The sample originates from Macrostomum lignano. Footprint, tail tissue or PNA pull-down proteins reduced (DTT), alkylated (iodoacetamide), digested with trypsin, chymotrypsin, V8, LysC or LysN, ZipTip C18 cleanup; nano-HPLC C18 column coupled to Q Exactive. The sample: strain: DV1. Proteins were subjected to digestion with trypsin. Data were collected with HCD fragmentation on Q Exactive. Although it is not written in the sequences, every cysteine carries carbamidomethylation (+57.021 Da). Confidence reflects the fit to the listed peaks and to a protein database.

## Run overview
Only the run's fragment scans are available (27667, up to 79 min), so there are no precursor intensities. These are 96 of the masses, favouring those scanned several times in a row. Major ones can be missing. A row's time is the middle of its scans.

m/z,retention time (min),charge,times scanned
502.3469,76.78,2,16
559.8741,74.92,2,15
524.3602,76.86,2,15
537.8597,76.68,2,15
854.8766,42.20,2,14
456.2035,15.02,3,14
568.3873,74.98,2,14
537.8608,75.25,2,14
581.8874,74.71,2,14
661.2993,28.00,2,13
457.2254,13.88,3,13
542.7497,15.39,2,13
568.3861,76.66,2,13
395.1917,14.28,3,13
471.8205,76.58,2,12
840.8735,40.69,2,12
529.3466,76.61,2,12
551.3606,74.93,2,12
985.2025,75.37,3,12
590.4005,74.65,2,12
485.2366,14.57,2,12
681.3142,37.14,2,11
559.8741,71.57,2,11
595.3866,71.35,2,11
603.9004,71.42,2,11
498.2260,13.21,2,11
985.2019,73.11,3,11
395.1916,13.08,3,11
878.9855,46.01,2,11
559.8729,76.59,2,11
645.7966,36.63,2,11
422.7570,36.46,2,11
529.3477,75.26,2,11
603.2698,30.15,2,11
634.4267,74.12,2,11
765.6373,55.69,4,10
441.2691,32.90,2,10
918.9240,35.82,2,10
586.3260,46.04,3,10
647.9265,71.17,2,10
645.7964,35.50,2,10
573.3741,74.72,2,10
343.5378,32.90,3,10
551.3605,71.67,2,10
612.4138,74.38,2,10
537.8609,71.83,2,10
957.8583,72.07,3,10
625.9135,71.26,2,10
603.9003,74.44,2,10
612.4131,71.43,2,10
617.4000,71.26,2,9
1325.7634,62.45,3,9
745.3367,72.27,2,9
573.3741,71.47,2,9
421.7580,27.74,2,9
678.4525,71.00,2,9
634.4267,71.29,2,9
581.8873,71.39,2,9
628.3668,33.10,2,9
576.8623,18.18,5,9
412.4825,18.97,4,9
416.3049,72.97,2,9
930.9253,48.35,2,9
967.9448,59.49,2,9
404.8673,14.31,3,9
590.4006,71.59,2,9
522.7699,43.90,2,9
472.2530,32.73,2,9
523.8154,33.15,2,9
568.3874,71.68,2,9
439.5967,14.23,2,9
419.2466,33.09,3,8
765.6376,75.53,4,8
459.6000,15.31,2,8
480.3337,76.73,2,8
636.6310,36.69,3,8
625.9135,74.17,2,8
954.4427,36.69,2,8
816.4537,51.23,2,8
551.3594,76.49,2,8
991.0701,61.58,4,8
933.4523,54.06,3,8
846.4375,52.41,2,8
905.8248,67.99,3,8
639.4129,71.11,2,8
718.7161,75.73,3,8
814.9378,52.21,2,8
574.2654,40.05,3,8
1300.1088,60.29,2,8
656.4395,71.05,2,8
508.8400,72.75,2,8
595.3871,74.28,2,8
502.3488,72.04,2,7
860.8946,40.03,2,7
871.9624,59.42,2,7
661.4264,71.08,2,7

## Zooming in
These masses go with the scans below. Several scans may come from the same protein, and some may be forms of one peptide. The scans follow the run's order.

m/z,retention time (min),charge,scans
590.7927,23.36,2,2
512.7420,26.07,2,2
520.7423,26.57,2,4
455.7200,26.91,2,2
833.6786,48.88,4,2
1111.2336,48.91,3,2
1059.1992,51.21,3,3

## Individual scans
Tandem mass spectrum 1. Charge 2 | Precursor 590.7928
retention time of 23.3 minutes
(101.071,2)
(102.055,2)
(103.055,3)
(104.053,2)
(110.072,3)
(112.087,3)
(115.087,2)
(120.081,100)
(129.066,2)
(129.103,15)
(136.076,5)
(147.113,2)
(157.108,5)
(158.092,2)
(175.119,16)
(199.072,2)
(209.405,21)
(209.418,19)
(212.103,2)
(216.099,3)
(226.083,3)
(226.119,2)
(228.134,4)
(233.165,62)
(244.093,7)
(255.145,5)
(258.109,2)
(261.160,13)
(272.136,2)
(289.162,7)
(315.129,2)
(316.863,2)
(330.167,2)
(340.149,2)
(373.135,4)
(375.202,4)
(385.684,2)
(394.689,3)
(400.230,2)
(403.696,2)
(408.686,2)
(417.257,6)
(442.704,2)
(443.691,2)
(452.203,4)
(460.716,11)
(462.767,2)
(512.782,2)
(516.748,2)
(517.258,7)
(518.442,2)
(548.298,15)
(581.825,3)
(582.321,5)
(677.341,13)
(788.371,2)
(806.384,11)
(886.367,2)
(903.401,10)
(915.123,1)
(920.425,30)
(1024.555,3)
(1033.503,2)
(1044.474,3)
Ranking:
* FLNEEMKNR [0.99]
Protein: VWFD domain-containing protein (A0A1I8JE62)
Fragment assignments: 120.081 (immonium F) | 233.165 (a2) | 920.425 (y7) | 175.119 (y1) | 548.298 (y4) | 261.160 (b2) | 677.341 (y5) | 460.716 (y7++) | 806.384 (y6) | 903.401 (y7-NH3) | 289.162 (y2) | 517.258 (y8++) | 244.093 (internal NE) | 417.257 (y3) | 157.108 (y1-H2O) | 228.134 (internal LN) | 375.202 (b3) | 373.135 (internal NEE) | 452.203 (y7-NH3++) | 112.087 (immonium R-NH3) | 394.689 (y6-H2O++) | 216.099 (internal NE-CO) | 226.083 (internal NE-H2O) | 788.371 (y6-H2O) | 102.055 (immonium E) | 272.136 (y2-NH3) | 158.092 (y1-NH3) | 400.230 (y3-NH3) | 104.053 (immonium M) | 1033.503 (y8) | 403.696 (y6++) | 330.167 (y5-H2O++)

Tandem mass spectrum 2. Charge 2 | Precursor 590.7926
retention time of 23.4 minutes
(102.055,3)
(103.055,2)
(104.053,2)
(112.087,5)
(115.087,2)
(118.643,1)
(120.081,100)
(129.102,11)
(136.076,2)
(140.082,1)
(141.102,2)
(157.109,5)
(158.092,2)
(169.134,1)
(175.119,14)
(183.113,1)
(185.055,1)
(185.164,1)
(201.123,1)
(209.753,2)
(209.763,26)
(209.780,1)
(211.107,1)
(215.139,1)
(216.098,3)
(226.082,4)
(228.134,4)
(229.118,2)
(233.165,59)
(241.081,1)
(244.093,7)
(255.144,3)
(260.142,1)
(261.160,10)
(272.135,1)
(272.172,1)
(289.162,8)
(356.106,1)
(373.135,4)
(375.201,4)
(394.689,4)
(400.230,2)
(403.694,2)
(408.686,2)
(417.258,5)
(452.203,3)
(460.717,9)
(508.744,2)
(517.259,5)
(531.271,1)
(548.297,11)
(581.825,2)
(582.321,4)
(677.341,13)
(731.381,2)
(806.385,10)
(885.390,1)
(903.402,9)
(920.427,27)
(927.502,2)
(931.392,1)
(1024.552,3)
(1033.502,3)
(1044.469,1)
The same precursor as scan 1 and at about the same time. Shared peaks include that scan's y4, y5, y6, y6++, y7, y7++, y8 and y8++.
Ranking:
* FLNEEMKNR [0.99]
Protein: VWFD domain-containing protein (A0A1I8JE62)
Fragment assignments: 120.081 (immonium F) | 233.165 (a2) | 920.427 (y7) | 175.119 (y1) | 677.341 (y5) | 548.297 (y4) | 261.160 (b2) | 806.385 (y6) | 460.717 (y7++) | 903.402 (y7-NH3) | 289.162 (y2) | 244.093 (internal NE) | 417.258 (y3) | 517.259 (y8++) | 157.109 (y1-H2O) | 112.087 (immonium R-NH3) | 373.135 (internal NEE) | 375.201 (b3) | 394.689 (y6-H2O++) | 228.134 (internal LN) | 226.082 (internal NE-H2O) | 102.055 (immonium E) | 1033.502 (y8) | 216.098 (internal NE-CO) | 452.203 (y7-NH3++) | 403.694 (y6++) | 508.744 (y8-NH3++) | 400.230 (y3-NH3) | 104.053 (immonium M) | 158.092 (y1-NH3) | 260.142 (internal MK) | 272.135 (y2-NH3) | 531.271 (y4-NH3)

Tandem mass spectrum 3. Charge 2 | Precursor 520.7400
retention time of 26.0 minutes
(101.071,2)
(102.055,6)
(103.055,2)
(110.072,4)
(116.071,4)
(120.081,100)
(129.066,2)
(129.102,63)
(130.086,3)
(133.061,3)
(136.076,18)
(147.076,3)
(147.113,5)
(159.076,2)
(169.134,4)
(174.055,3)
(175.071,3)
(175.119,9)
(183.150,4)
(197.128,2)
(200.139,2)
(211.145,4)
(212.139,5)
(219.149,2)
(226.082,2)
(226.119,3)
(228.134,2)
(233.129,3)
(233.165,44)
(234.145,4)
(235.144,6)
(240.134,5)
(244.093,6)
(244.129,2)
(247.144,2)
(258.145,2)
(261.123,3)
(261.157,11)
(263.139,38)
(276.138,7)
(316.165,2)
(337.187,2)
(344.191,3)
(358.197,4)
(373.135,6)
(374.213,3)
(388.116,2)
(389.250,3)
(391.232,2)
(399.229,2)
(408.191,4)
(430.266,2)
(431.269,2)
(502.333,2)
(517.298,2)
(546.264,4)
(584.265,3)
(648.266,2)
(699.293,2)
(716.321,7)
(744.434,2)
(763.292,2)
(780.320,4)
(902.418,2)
Ranking:
* FLNEEM(ox)KN [0.40]
Protein: VWFD domain-containing protein (A0A1I8JE62), if the peptide is right
Fragment assignments: 120.081 (immonium F) | 233.165 (a2) | 261.157 (b2) | 716.321 (y6-CH4SO) | 102.055 (immonium E) | 373.135 (internal NEE) | 408.191 (y3) | 780.320 (b6) | 133.061 (y1) | 344.191 (y3-CH4SO) | 244.129 (y2-NH3) | 763.292 (b6-NH3) | 648.266 (y5-H2O)

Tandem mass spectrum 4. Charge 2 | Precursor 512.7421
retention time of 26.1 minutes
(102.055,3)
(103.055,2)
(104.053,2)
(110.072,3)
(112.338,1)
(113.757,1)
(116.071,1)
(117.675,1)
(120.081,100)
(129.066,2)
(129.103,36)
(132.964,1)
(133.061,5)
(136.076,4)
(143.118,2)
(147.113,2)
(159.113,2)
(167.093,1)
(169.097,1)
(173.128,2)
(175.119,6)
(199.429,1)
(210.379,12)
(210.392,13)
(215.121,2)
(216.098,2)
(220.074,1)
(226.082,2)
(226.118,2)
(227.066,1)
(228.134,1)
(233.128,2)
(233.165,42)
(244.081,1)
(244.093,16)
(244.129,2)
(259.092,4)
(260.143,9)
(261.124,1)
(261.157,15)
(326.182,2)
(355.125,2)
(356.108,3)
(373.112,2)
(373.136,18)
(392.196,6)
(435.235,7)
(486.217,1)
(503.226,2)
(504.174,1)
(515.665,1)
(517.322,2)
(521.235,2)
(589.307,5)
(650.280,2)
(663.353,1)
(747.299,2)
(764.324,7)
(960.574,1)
Against scan 2, the neutral mass is about 156.10 Da lighter. Shared peaks include scan 2's b2. Shifted by that mass: scan 2's y2 to 133.061 (y1 here), y4 to 392.196 (y3 here), y5 to 521.235 (y4 here), y6 to 650.280 (y5 here).
Ranking:
* FLNEEMKN [0.85]
Protein: VWFD domain-containing protein (A0A1I8JE62)
Fragment assignments: 120.081 (immonium F) | 233.165 (a2) | 373.136 (internal NEE) | 244.093 (internal NE) | 261.157 (b2) | 260.143 (internal MK) | 764.324 (b6) | 392.196 (y3) | 133.061 (y1) | 259.092 (internal EE) | 102.055 (immonium E) | 216.098 (internal NE-CO) | 226.082 (internal NE-H2O) | 747.299 (b6-NH3) | 104.053 (immonium M) | 650.280 (y5) | 521.235 (y4) | 355.125 (internal NEE-H2O) | 244.129 (y2-NH3) | 503.226 (y4-H2O) | 228.134 (internal LN) | 504.174 (internal NEEM) | 261.124 (y4++) | 486.217 (internal LNEE)

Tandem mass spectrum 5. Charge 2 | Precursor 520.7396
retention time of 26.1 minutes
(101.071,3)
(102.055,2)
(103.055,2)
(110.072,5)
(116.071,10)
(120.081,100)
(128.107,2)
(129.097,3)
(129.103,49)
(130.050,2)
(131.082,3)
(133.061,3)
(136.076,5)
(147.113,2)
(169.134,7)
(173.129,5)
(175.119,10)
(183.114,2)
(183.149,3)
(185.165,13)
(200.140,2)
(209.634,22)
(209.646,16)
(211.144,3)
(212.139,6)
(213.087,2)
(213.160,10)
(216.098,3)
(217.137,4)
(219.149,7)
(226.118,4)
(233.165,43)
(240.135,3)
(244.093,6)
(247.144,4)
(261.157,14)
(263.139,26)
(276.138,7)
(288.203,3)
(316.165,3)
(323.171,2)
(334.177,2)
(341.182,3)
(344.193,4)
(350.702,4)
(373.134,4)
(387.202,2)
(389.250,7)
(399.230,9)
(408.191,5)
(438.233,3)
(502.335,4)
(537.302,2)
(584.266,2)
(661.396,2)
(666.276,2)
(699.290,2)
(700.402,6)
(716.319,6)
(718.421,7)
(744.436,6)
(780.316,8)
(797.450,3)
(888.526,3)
Ranking:
* FLNEEM(ox)KN [0.45]
Protein: VWFD domain-containing protein (A0A1I8JE62), if the peptide is right
Fragment assignments: 120.081 (immonium F) | 233.165 (a2) | 261.157 (b2) | 780.316 (b6) | 716.319 (y6-CH4SO) | 408.191 (y3) | 373.134 (internal NEE) | 344.193 (y3-CH4SO) | 133.061 (y1) | 666.276 (y5) | 102.055 (immonium E)

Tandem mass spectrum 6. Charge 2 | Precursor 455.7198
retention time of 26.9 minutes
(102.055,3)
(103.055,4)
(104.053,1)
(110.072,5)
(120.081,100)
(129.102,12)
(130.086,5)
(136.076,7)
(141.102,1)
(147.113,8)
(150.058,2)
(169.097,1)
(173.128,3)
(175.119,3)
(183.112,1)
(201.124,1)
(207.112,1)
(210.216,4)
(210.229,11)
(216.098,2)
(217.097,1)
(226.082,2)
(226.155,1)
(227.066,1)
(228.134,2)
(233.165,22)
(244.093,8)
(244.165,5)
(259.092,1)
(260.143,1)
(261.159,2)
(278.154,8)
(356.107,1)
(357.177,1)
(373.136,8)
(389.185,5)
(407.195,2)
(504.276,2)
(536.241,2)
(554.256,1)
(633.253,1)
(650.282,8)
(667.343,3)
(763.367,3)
Against scan 4, this peptide measures about 114.04 Da lighter. The peaks in common include that scan's b2. Moved by the same mass: that scan's y3 to 278.154 (y2 here), y4 to 407.195 (y3 here), y5 to 536.241 (y4 here).
Ranking:
* FLNEEMK [0.99]
Protein: VWFD domain-containing protein (A0A1I8JE62)
Fragment assignments: 120.081 (immonium F) | 233.165 (a2) | 129.102 (y1-H2O) | 278.154 (y2) | 373.136 (internal NEE) | 244.093 (internal NE) | 147.113 (y1) | 650.282 (y5) | 130.086 (y1-NH3) | 389.185 (y3-H2O) | 763.367 (y6) | 102.055 (immonium E) | 228.134 (internal LN) | 407.195 (y3) | 261.159 (b2) | 216.098 (internal NE-CO) | 226.082 (internal NE-H2O) | 536.241 (y4) | 104.053 (immonium M) | 633.253 (y5-NH3) | 260.143 (y2-H2O) | 357.177 (internal LNE) | 259.092 (internal EE)

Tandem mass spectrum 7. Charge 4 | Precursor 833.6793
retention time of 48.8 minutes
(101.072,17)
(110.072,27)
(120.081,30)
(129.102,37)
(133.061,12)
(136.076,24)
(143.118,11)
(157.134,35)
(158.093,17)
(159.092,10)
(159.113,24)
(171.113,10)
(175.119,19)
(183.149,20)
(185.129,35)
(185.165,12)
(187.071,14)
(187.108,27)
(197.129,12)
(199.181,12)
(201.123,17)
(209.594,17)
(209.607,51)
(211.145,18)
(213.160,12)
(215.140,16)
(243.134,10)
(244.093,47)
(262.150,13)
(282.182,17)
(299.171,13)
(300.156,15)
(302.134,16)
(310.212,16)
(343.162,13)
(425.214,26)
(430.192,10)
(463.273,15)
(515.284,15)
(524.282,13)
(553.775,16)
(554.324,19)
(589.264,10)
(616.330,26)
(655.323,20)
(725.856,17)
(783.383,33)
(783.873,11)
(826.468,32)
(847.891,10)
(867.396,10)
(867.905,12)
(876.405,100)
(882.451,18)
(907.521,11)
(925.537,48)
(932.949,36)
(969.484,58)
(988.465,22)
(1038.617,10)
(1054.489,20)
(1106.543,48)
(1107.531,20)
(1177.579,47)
Ranking:
* LADSKTPIVLSVDQIGEDSSVAHSVQMVYSR [0.99]
Protein: VWFD domain-containing protein (A0A1I8JE62)
Fragment assignments: 876.405 (y16++) | 969.484 (y8) | 925.537 (b9) | 1106.543 (y9) | 244.093 (internal DQ) | 1177.579 (y10) | 932.949 (y17++) | 157.134 (a2) | 185.129 (b2) | 783.383 (y6) | 826.468 (b8) | 110.072 (immonium H) | 187.108 (internal SV) | 425.214 (y3) | 616.330 (b6) | 159.113 (internal SV-CO) | 136.076 (immonium Y) | 988.465 (y18-NH3++) | 1054.489 (y19++) | 655.323 (y5) | 183.149 (internal PI-CO) | 175.119 (y1) | 554.324 (b11-H2O++) | 211.145 (internal PI) | 882.451 (y7) | 158.093 (y1-NH3) | 725.856 (y13++) | 101.072 (immonium Q) | 201.123 (internal LS) | 310.212 (internal PIV) | 302.134 (internal SVD) | 553.775 (y9++) | 463.273 (b9++) | 300.156 (b3) | 515.284 (b5) | 187.071 (internal AD) | 262.150 (y2) | 524.282 (y4) | 299.171 (internal QIG) | 343.162 (internal VDQ) | 213.160 (internal IV) | 867.905 (y16-H2O++ iso1) | 185.165 (internal IV-CO) | 907.521 (b9-H2O) | 143.118 (internal IG-CO) | 430.192 (internal SVDQ) | 171.113 (internal IG) | 867.396 (y16-H2O++) | 847.891 (y15++) | 1038.617 (b10)

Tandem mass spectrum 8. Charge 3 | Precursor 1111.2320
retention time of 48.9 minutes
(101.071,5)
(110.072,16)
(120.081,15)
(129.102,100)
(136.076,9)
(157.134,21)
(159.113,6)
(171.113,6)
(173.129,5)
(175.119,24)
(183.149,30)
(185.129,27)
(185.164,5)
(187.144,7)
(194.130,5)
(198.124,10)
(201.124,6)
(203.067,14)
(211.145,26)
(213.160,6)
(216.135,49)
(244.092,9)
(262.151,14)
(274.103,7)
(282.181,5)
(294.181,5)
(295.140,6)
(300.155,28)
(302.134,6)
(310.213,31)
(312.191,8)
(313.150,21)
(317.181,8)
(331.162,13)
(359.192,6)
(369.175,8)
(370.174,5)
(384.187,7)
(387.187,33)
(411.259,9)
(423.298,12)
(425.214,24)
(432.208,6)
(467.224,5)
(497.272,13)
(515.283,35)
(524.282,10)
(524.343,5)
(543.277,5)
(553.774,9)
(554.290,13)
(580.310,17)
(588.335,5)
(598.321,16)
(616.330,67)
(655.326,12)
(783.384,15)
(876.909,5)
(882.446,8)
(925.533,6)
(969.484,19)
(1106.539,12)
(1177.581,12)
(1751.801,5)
Same neutral mass as scan 7, at another charge and at about the same time. Recurring here: that scan's y4, y5, y6, y7, y8, y9, y9++ and y10.
Ranking:
* LADSKTPIVLSVDQIGEDSSVAHSVQMVYSR [0.99]
Protein: VWFD domain-containing protein (A0A1I8JE62)
Fragment assignments: 616.330 (b6) | 216.135 (internal SK) | 515.283 (b5) | 387.187 (b4) | 310.213 (internal PIV) | 183.149 (internal PI-CO) | 300.155 (b3) | 185.129 (b2) | 211.145 (internal PI) | 425.214 (y3) | 175.119 (y1) | 313.150 (internal DSK-H2O) | 157.134 (a2) | 969.484 (y8) | 110.072 (immonium H) | 598.321 (b6-H2O) | 783.384 (y6) | 203.067 (internal DS) | 262.151 (y2) | 331.162 (internal DSK) | 497.272 (b5-H2O) | 1106.539 (y9) | 423.298 (internal PIVL) | 1177.581 (y10) | 655.326 (y5) | 524.282 (y4) | 198.124 (internal SK-H2O) | 244.092 (internal DQ) | 136.076 (immonium Y) | 553.774 (y9++) | 411.259 (internal TPIV) | 317.181 (internal SKT) | 312.191 (internal TPI) | 369.175 (b4-H2O) | 882.446 (y7) | 274.103 (internal ADS) | 925.533 (b9) | 201.124 (internal LS) | 171.113 (internal IG) | 213.160 (internal IV) | 359.192 (a4) | 302.134 (internal SVD) | 432.208 (internal DSKT) | 101.071 (immonium Q) | 294.181 (internal TPI-H2O) | 1751.801 (y16) | 185.164 (internal IV-CO) | 588.335 (a6) | 173.129 (internal LS-CO)

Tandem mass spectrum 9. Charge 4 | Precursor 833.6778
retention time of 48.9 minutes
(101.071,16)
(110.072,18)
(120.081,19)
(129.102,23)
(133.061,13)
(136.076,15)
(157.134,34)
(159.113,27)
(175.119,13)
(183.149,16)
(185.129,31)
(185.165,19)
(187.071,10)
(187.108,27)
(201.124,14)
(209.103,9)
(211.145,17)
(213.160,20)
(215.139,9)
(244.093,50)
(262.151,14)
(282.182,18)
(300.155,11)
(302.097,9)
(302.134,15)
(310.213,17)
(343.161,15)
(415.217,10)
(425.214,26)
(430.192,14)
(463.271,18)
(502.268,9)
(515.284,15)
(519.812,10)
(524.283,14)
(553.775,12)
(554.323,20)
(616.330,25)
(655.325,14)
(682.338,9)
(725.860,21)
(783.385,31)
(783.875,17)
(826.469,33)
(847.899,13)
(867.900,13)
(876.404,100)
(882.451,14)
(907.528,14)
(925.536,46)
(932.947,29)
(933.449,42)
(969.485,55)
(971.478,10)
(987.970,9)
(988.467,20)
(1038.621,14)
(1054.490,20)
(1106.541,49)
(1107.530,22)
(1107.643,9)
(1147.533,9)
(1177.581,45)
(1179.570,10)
Same precursor as scan 7 and at about the same time. The peaks in common include that scan's y9, y9++, y10, y13++, y15++, y16++, y17++ and y19++.
Ranking:
* LADSKTPIVLSVDQIGEDSSVAHSVQMVYSR [0.99]
Protein: VWFD domain-containing protein (A0A1I8JE62)
Fragment assignments: 876.404 (y16++) | 969.485 (y8) | 244.093 (internal DQ) | 1106.541 (y9) | 925.536 (b9) | 1177.581 (y10) | 933.449 (y17++ iso1) | 157.134 (a2) | 826.469 (b8) | 783.385 (y6) | 185.129 (b2) | 932.947 (y17++) | 187.108 (internal SV) | 159.113 (internal SV-CO) | 425.214 (y3) | 616.330 (b6) | 725.860 (y13++) | 554.323 (b11-H2O++) | 213.160 (internal IV) | 988.467 (y18-NH3++) | 1054.490 (y19++) | 185.165 (internal IV-CO) | 110.072 (immonium H) | 463.271 (b9++) | 211.145 (internal PI) | 310.213 (internal PIV) | 183.149 (internal PI-CO) | 101.071 (immonium Q) | 136.076 (immonium Y) | 302.134 (internal SVD) | 515.284 (b5) | 343.161 (internal VDQ) | 1038.621 (b10) | 524.283 (y4) | 201.124 (internal LS) | 430.192 (internal SVDQ) | 262.151 (y2) | 907.528 (b9-H2O) | 655.325 (y5) | 882.451 (y7) | 175.119 (y1) | 847.899 (y15++) | 867.900 (y16-NH3++) | 553.775 (y9++) | 300.155 (b3) | 415.217 (internal LSVD) | 519.812 (b10++) | 187.071 (internal AD) | 682.338 (y12++) | 1107.643 (b11-H2O) | 302.097 (internal GED) | 209.103 (internal AH) | 1147.533 (y21++) | 987.970 (y18-H2O++)

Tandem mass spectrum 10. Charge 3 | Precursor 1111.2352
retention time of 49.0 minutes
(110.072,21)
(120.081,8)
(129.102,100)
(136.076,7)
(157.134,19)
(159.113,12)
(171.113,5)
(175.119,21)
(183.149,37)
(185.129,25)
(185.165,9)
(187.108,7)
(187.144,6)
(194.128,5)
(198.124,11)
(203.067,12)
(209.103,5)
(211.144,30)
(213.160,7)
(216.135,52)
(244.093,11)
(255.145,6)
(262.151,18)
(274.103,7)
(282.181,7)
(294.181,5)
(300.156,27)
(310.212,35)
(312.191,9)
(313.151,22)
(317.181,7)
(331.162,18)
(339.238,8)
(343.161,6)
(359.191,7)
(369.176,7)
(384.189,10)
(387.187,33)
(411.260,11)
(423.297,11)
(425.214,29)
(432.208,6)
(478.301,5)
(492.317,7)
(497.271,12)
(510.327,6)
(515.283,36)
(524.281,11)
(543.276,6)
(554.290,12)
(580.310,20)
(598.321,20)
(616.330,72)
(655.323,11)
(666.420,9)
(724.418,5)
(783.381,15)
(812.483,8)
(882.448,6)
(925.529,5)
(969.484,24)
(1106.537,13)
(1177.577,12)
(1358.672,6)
The same neutral mass as scan 9, at another charge and at about the same time. Shared peaks include that scan's y3, y4, y5, y6, y7, y8, y9 and y10.
Ranking:
* LADSKTPIVLSVDQIGEDSSVAHSVQMVYSR [0.99]
Protein: VWFD domain-containing protein (A0A1I8JE62)
Fragment assignments: 616.330 (b6) | 216.135 (internal SK) | 183.149 (internal PI-CO) | 515.283 (b5) | 310.212 (internal PIV) | 387.187 (b4) | 211.144 (internal PI) | 425.214 (y3) | 300.156 (b3) | 185.129 (b2) | 969.484 (y8) | 313.151 (internal DSK-H2O) | 110.072 (immonium H) | 175.119 (y1) | 598.321 (b6-H2O) | 157.134 (a2) | 262.151 (y2) | 331.162 (internal DSK) | 783.381 (y6) | 1106.537 (y9) | 1177.577 (y10) | 203.067 (internal DS) | 497.271 (b5-H2O) | 159.113 (internal SV-CO) | 198.124 (internal SK-H2O) | 244.093 (internal DQ) | 423.297 (internal PIVL) | 411.260 (internal TPIV) | 655.323 (y5) | 524.281 (y4) | 312.191 (internal TPI) | 185.165 (internal IV-CO) | 317.181 (internal SKT) | 369.176 (b4-H2O) | 187.108 (internal SV) | 274.103 (internal ADS) | 213.160 (internal IV) | 359.191 (a4) | 136.076 (immonium Y) | 510.327 (internal PIVLS) | 432.208 (internal DSKT) | 882.448 (y7) | 343.161 (internal VDQ) | 1358.672 (y25++) | 209.103 (internal AH) | 171.113 (internal IG) | 925.529 (b9) | 294.181 (internal TPI-H2O)

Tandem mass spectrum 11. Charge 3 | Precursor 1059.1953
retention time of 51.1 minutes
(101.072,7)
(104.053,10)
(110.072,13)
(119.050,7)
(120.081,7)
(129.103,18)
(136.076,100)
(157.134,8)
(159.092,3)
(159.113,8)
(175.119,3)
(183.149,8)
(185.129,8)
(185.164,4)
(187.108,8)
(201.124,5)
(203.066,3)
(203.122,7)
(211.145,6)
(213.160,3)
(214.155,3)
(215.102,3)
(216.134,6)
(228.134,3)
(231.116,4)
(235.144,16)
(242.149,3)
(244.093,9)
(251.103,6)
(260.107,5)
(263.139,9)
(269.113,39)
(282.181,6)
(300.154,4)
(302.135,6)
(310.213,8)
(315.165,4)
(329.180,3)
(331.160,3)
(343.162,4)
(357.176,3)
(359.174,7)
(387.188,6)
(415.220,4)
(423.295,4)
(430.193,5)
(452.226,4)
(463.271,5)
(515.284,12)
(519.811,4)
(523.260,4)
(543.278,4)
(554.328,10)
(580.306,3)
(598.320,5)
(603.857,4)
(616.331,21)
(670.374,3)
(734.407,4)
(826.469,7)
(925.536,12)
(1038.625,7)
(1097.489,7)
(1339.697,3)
Against scan 8, this peptide measures about 156.11 Da lighter. Recurring here: scan 8's b2, b3, b4, b5, b6 and b9.
Ranking:
* LADSKTPIVLSVDQIGEDSSVAHSVQMVYS [0.90]
Protein: VWFD domain-containing protein (A0A1I8JE62)
Fragment assignments: 136.076 (immonium Y) | 269.113 (y2) | 616.331 (b6) | 235.144 (internal VY-CO) | 110.072 (immonium H) | 925.536 (b9) | 515.284 (b5) | 104.053 (immonium M) | 554.328 (b11-H2O++) | 244.093 (internal DQ) | 263.139 (internal VY) | 183.149 (internal PI-CO) | 185.129 (b2) | 159.113 (internal SV-CO) | 310.213 (internal PIV) | 187.108 (internal SV) | 157.134 (a2) | 203.122 (internal MV-CO) | 101.072 (immonium Q) | 1038.625 (b10) | 359.174 (internal VQM) | 826.469 (b8) | 251.103 (y2-H2O) | 302.135 (internal SVD) | 216.134 (internal SK) | 387.188 (b4) | 211.145 (internal PI) | 598.320 (b6-H2O) | 430.193 (internal SVDQ) | 463.271 (b9++) | 260.107 (internal QM) | 201.124 (internal LS) | 343.162 (internal VDQ) | 734.407 (b14++) | 415.220 (internal LSVD) | 452.226 (internal HSVQ) | 300.154 (b3) | 231.116 (internal MV) | 519.811 (b10++) | 423.295 (internal PIVL) | 185.164 (internal IV-CO) | 603.857 (b12-H2O++) | 315.165 (internal SVQ) | 670.374 (b13++) | 357.176 (internal DQI) | 215.102 (internal VD) | 331.160 (internal DSK) | 228.134 (internal VQ) | 213.160 (internal IV) | 214.155 (internal QI-CO) | 242.149 (internal QI) | 203.066 (internal DS)

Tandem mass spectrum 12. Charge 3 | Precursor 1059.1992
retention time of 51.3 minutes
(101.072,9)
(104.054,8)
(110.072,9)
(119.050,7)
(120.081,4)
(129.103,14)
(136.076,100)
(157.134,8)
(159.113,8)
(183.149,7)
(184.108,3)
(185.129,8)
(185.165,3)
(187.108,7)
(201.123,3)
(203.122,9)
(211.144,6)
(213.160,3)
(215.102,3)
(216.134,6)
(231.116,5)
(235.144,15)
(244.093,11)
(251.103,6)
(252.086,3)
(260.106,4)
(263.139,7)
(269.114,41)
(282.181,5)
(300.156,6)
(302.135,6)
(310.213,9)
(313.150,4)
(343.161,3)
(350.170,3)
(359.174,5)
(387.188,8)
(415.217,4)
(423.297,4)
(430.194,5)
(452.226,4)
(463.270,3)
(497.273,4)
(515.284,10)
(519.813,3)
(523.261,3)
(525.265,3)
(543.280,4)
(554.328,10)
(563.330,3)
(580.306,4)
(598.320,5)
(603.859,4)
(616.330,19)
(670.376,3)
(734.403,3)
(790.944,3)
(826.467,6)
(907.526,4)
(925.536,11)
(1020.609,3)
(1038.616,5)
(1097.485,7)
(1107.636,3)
Same precursor as scan 11 and at about the same time. Shared peaks include scan 11's b8, b9, b9++, b10, b10++, b13++, b14++ and y2.
Ranking:
* LADSKTPIVLSVDQIGEDSSVAHSVQMVYS [0.90]
Protein: VWFD domain-containing protein (A0A1I8JE62)
Fragment assignments: 136.076 (immonium Y) | 269.114 (y2) | 616.330 (b6) | 235.144 (internal VY-CO) | 925.536 (b9) | 244.093 (internal DQ) | 515.284 (b5) | 554.328 (b11-H2O++) | 110.072 (immonium H) | 203.122 (internal MV-CO) | 310.213 (internal PIV) | 101.072 (immonium Q) | 104.054 (immonium M) | 387.188 (b4) | 185.129 (b2) | 157.134 (a2) | 159.113 (internal SV-CO) | 183.149 (internal PI-CO) | 263.139 (internal VY) | 187.108 (internal SV) | 251.103 (y2-H2O) | 211.144 (internal PI) | 302.135 (internal SVD) | 216.134 (internal SK) | 826.467 (b8) | 300.156 (b3) | 231.116 (internal MV) | 1038.616 (b10) | 359.174 (internal VQM) | 430.194 (internal SVDQ) | 598.320 (b6-H2O) | 415.217 (internal LSVD) | 603.859 (b12-H2O++) | 423.297 (internal PIVL) | 907.526 (b9-H2O) | 260.106 (internal QM) | 497.273 (b5-H2O) | 452.226 (internal HSVQ) | 463.270 (b9++) | 213.160 (internal IV) | 790.944 (b15++) | 734.403 (b14++) | 201.123 (internal LS) | 563.330 (b11++) | 185.165 (internal IV-CO) | 343.161 (internal VDQ) | 519.813 (b10++) | 1020.609 (b10-H2O) | 670.376 (b13++) | 215.102 (internal VD) | 350.170 (y3-H2O) | 1107.636 (b11-H2O)

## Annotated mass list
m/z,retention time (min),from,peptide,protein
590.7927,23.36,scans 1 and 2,FLNEEMKNR,VWFD domain-containing protein (A0A1I8JE62)
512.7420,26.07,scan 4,FLNEEMKN,VWFD domain-containing protein (A0A1I8JE62)
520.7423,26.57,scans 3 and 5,FLNEEM(ox)KN (only a guess),"VWFD domain-containing protein (A0A1I8JE62), if the peptide is right"
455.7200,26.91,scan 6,FLNEEMK,VWFD domain-containing protein (A0A1I8JE62)
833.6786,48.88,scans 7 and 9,LADSKTPIVLSVDQIGEDSSVAHSVQMVYSR,VWFD domain-containing protein (A0A1I8JE62)
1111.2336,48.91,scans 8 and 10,LADSKTPIVLSVDQIGEDSSVAHSVQMVYSR,VWFD domain-containing protein (A0A1I8JE62)
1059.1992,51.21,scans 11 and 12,LADSKTPIVLSVDQIGEDSSVAHSVQMVYS,VWFD domain-containing protein (A0A1I8JE62)

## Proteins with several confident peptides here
- Scans 1, 2, 4, 6, 7, 8, 9, 10, 11 and 12: 5 peptides of VWFD domain-containing protein (A0A1I8JE62). These scans cover residues 1875-1914 of its 2081 residues. Scans 3 and 5 may belong here too.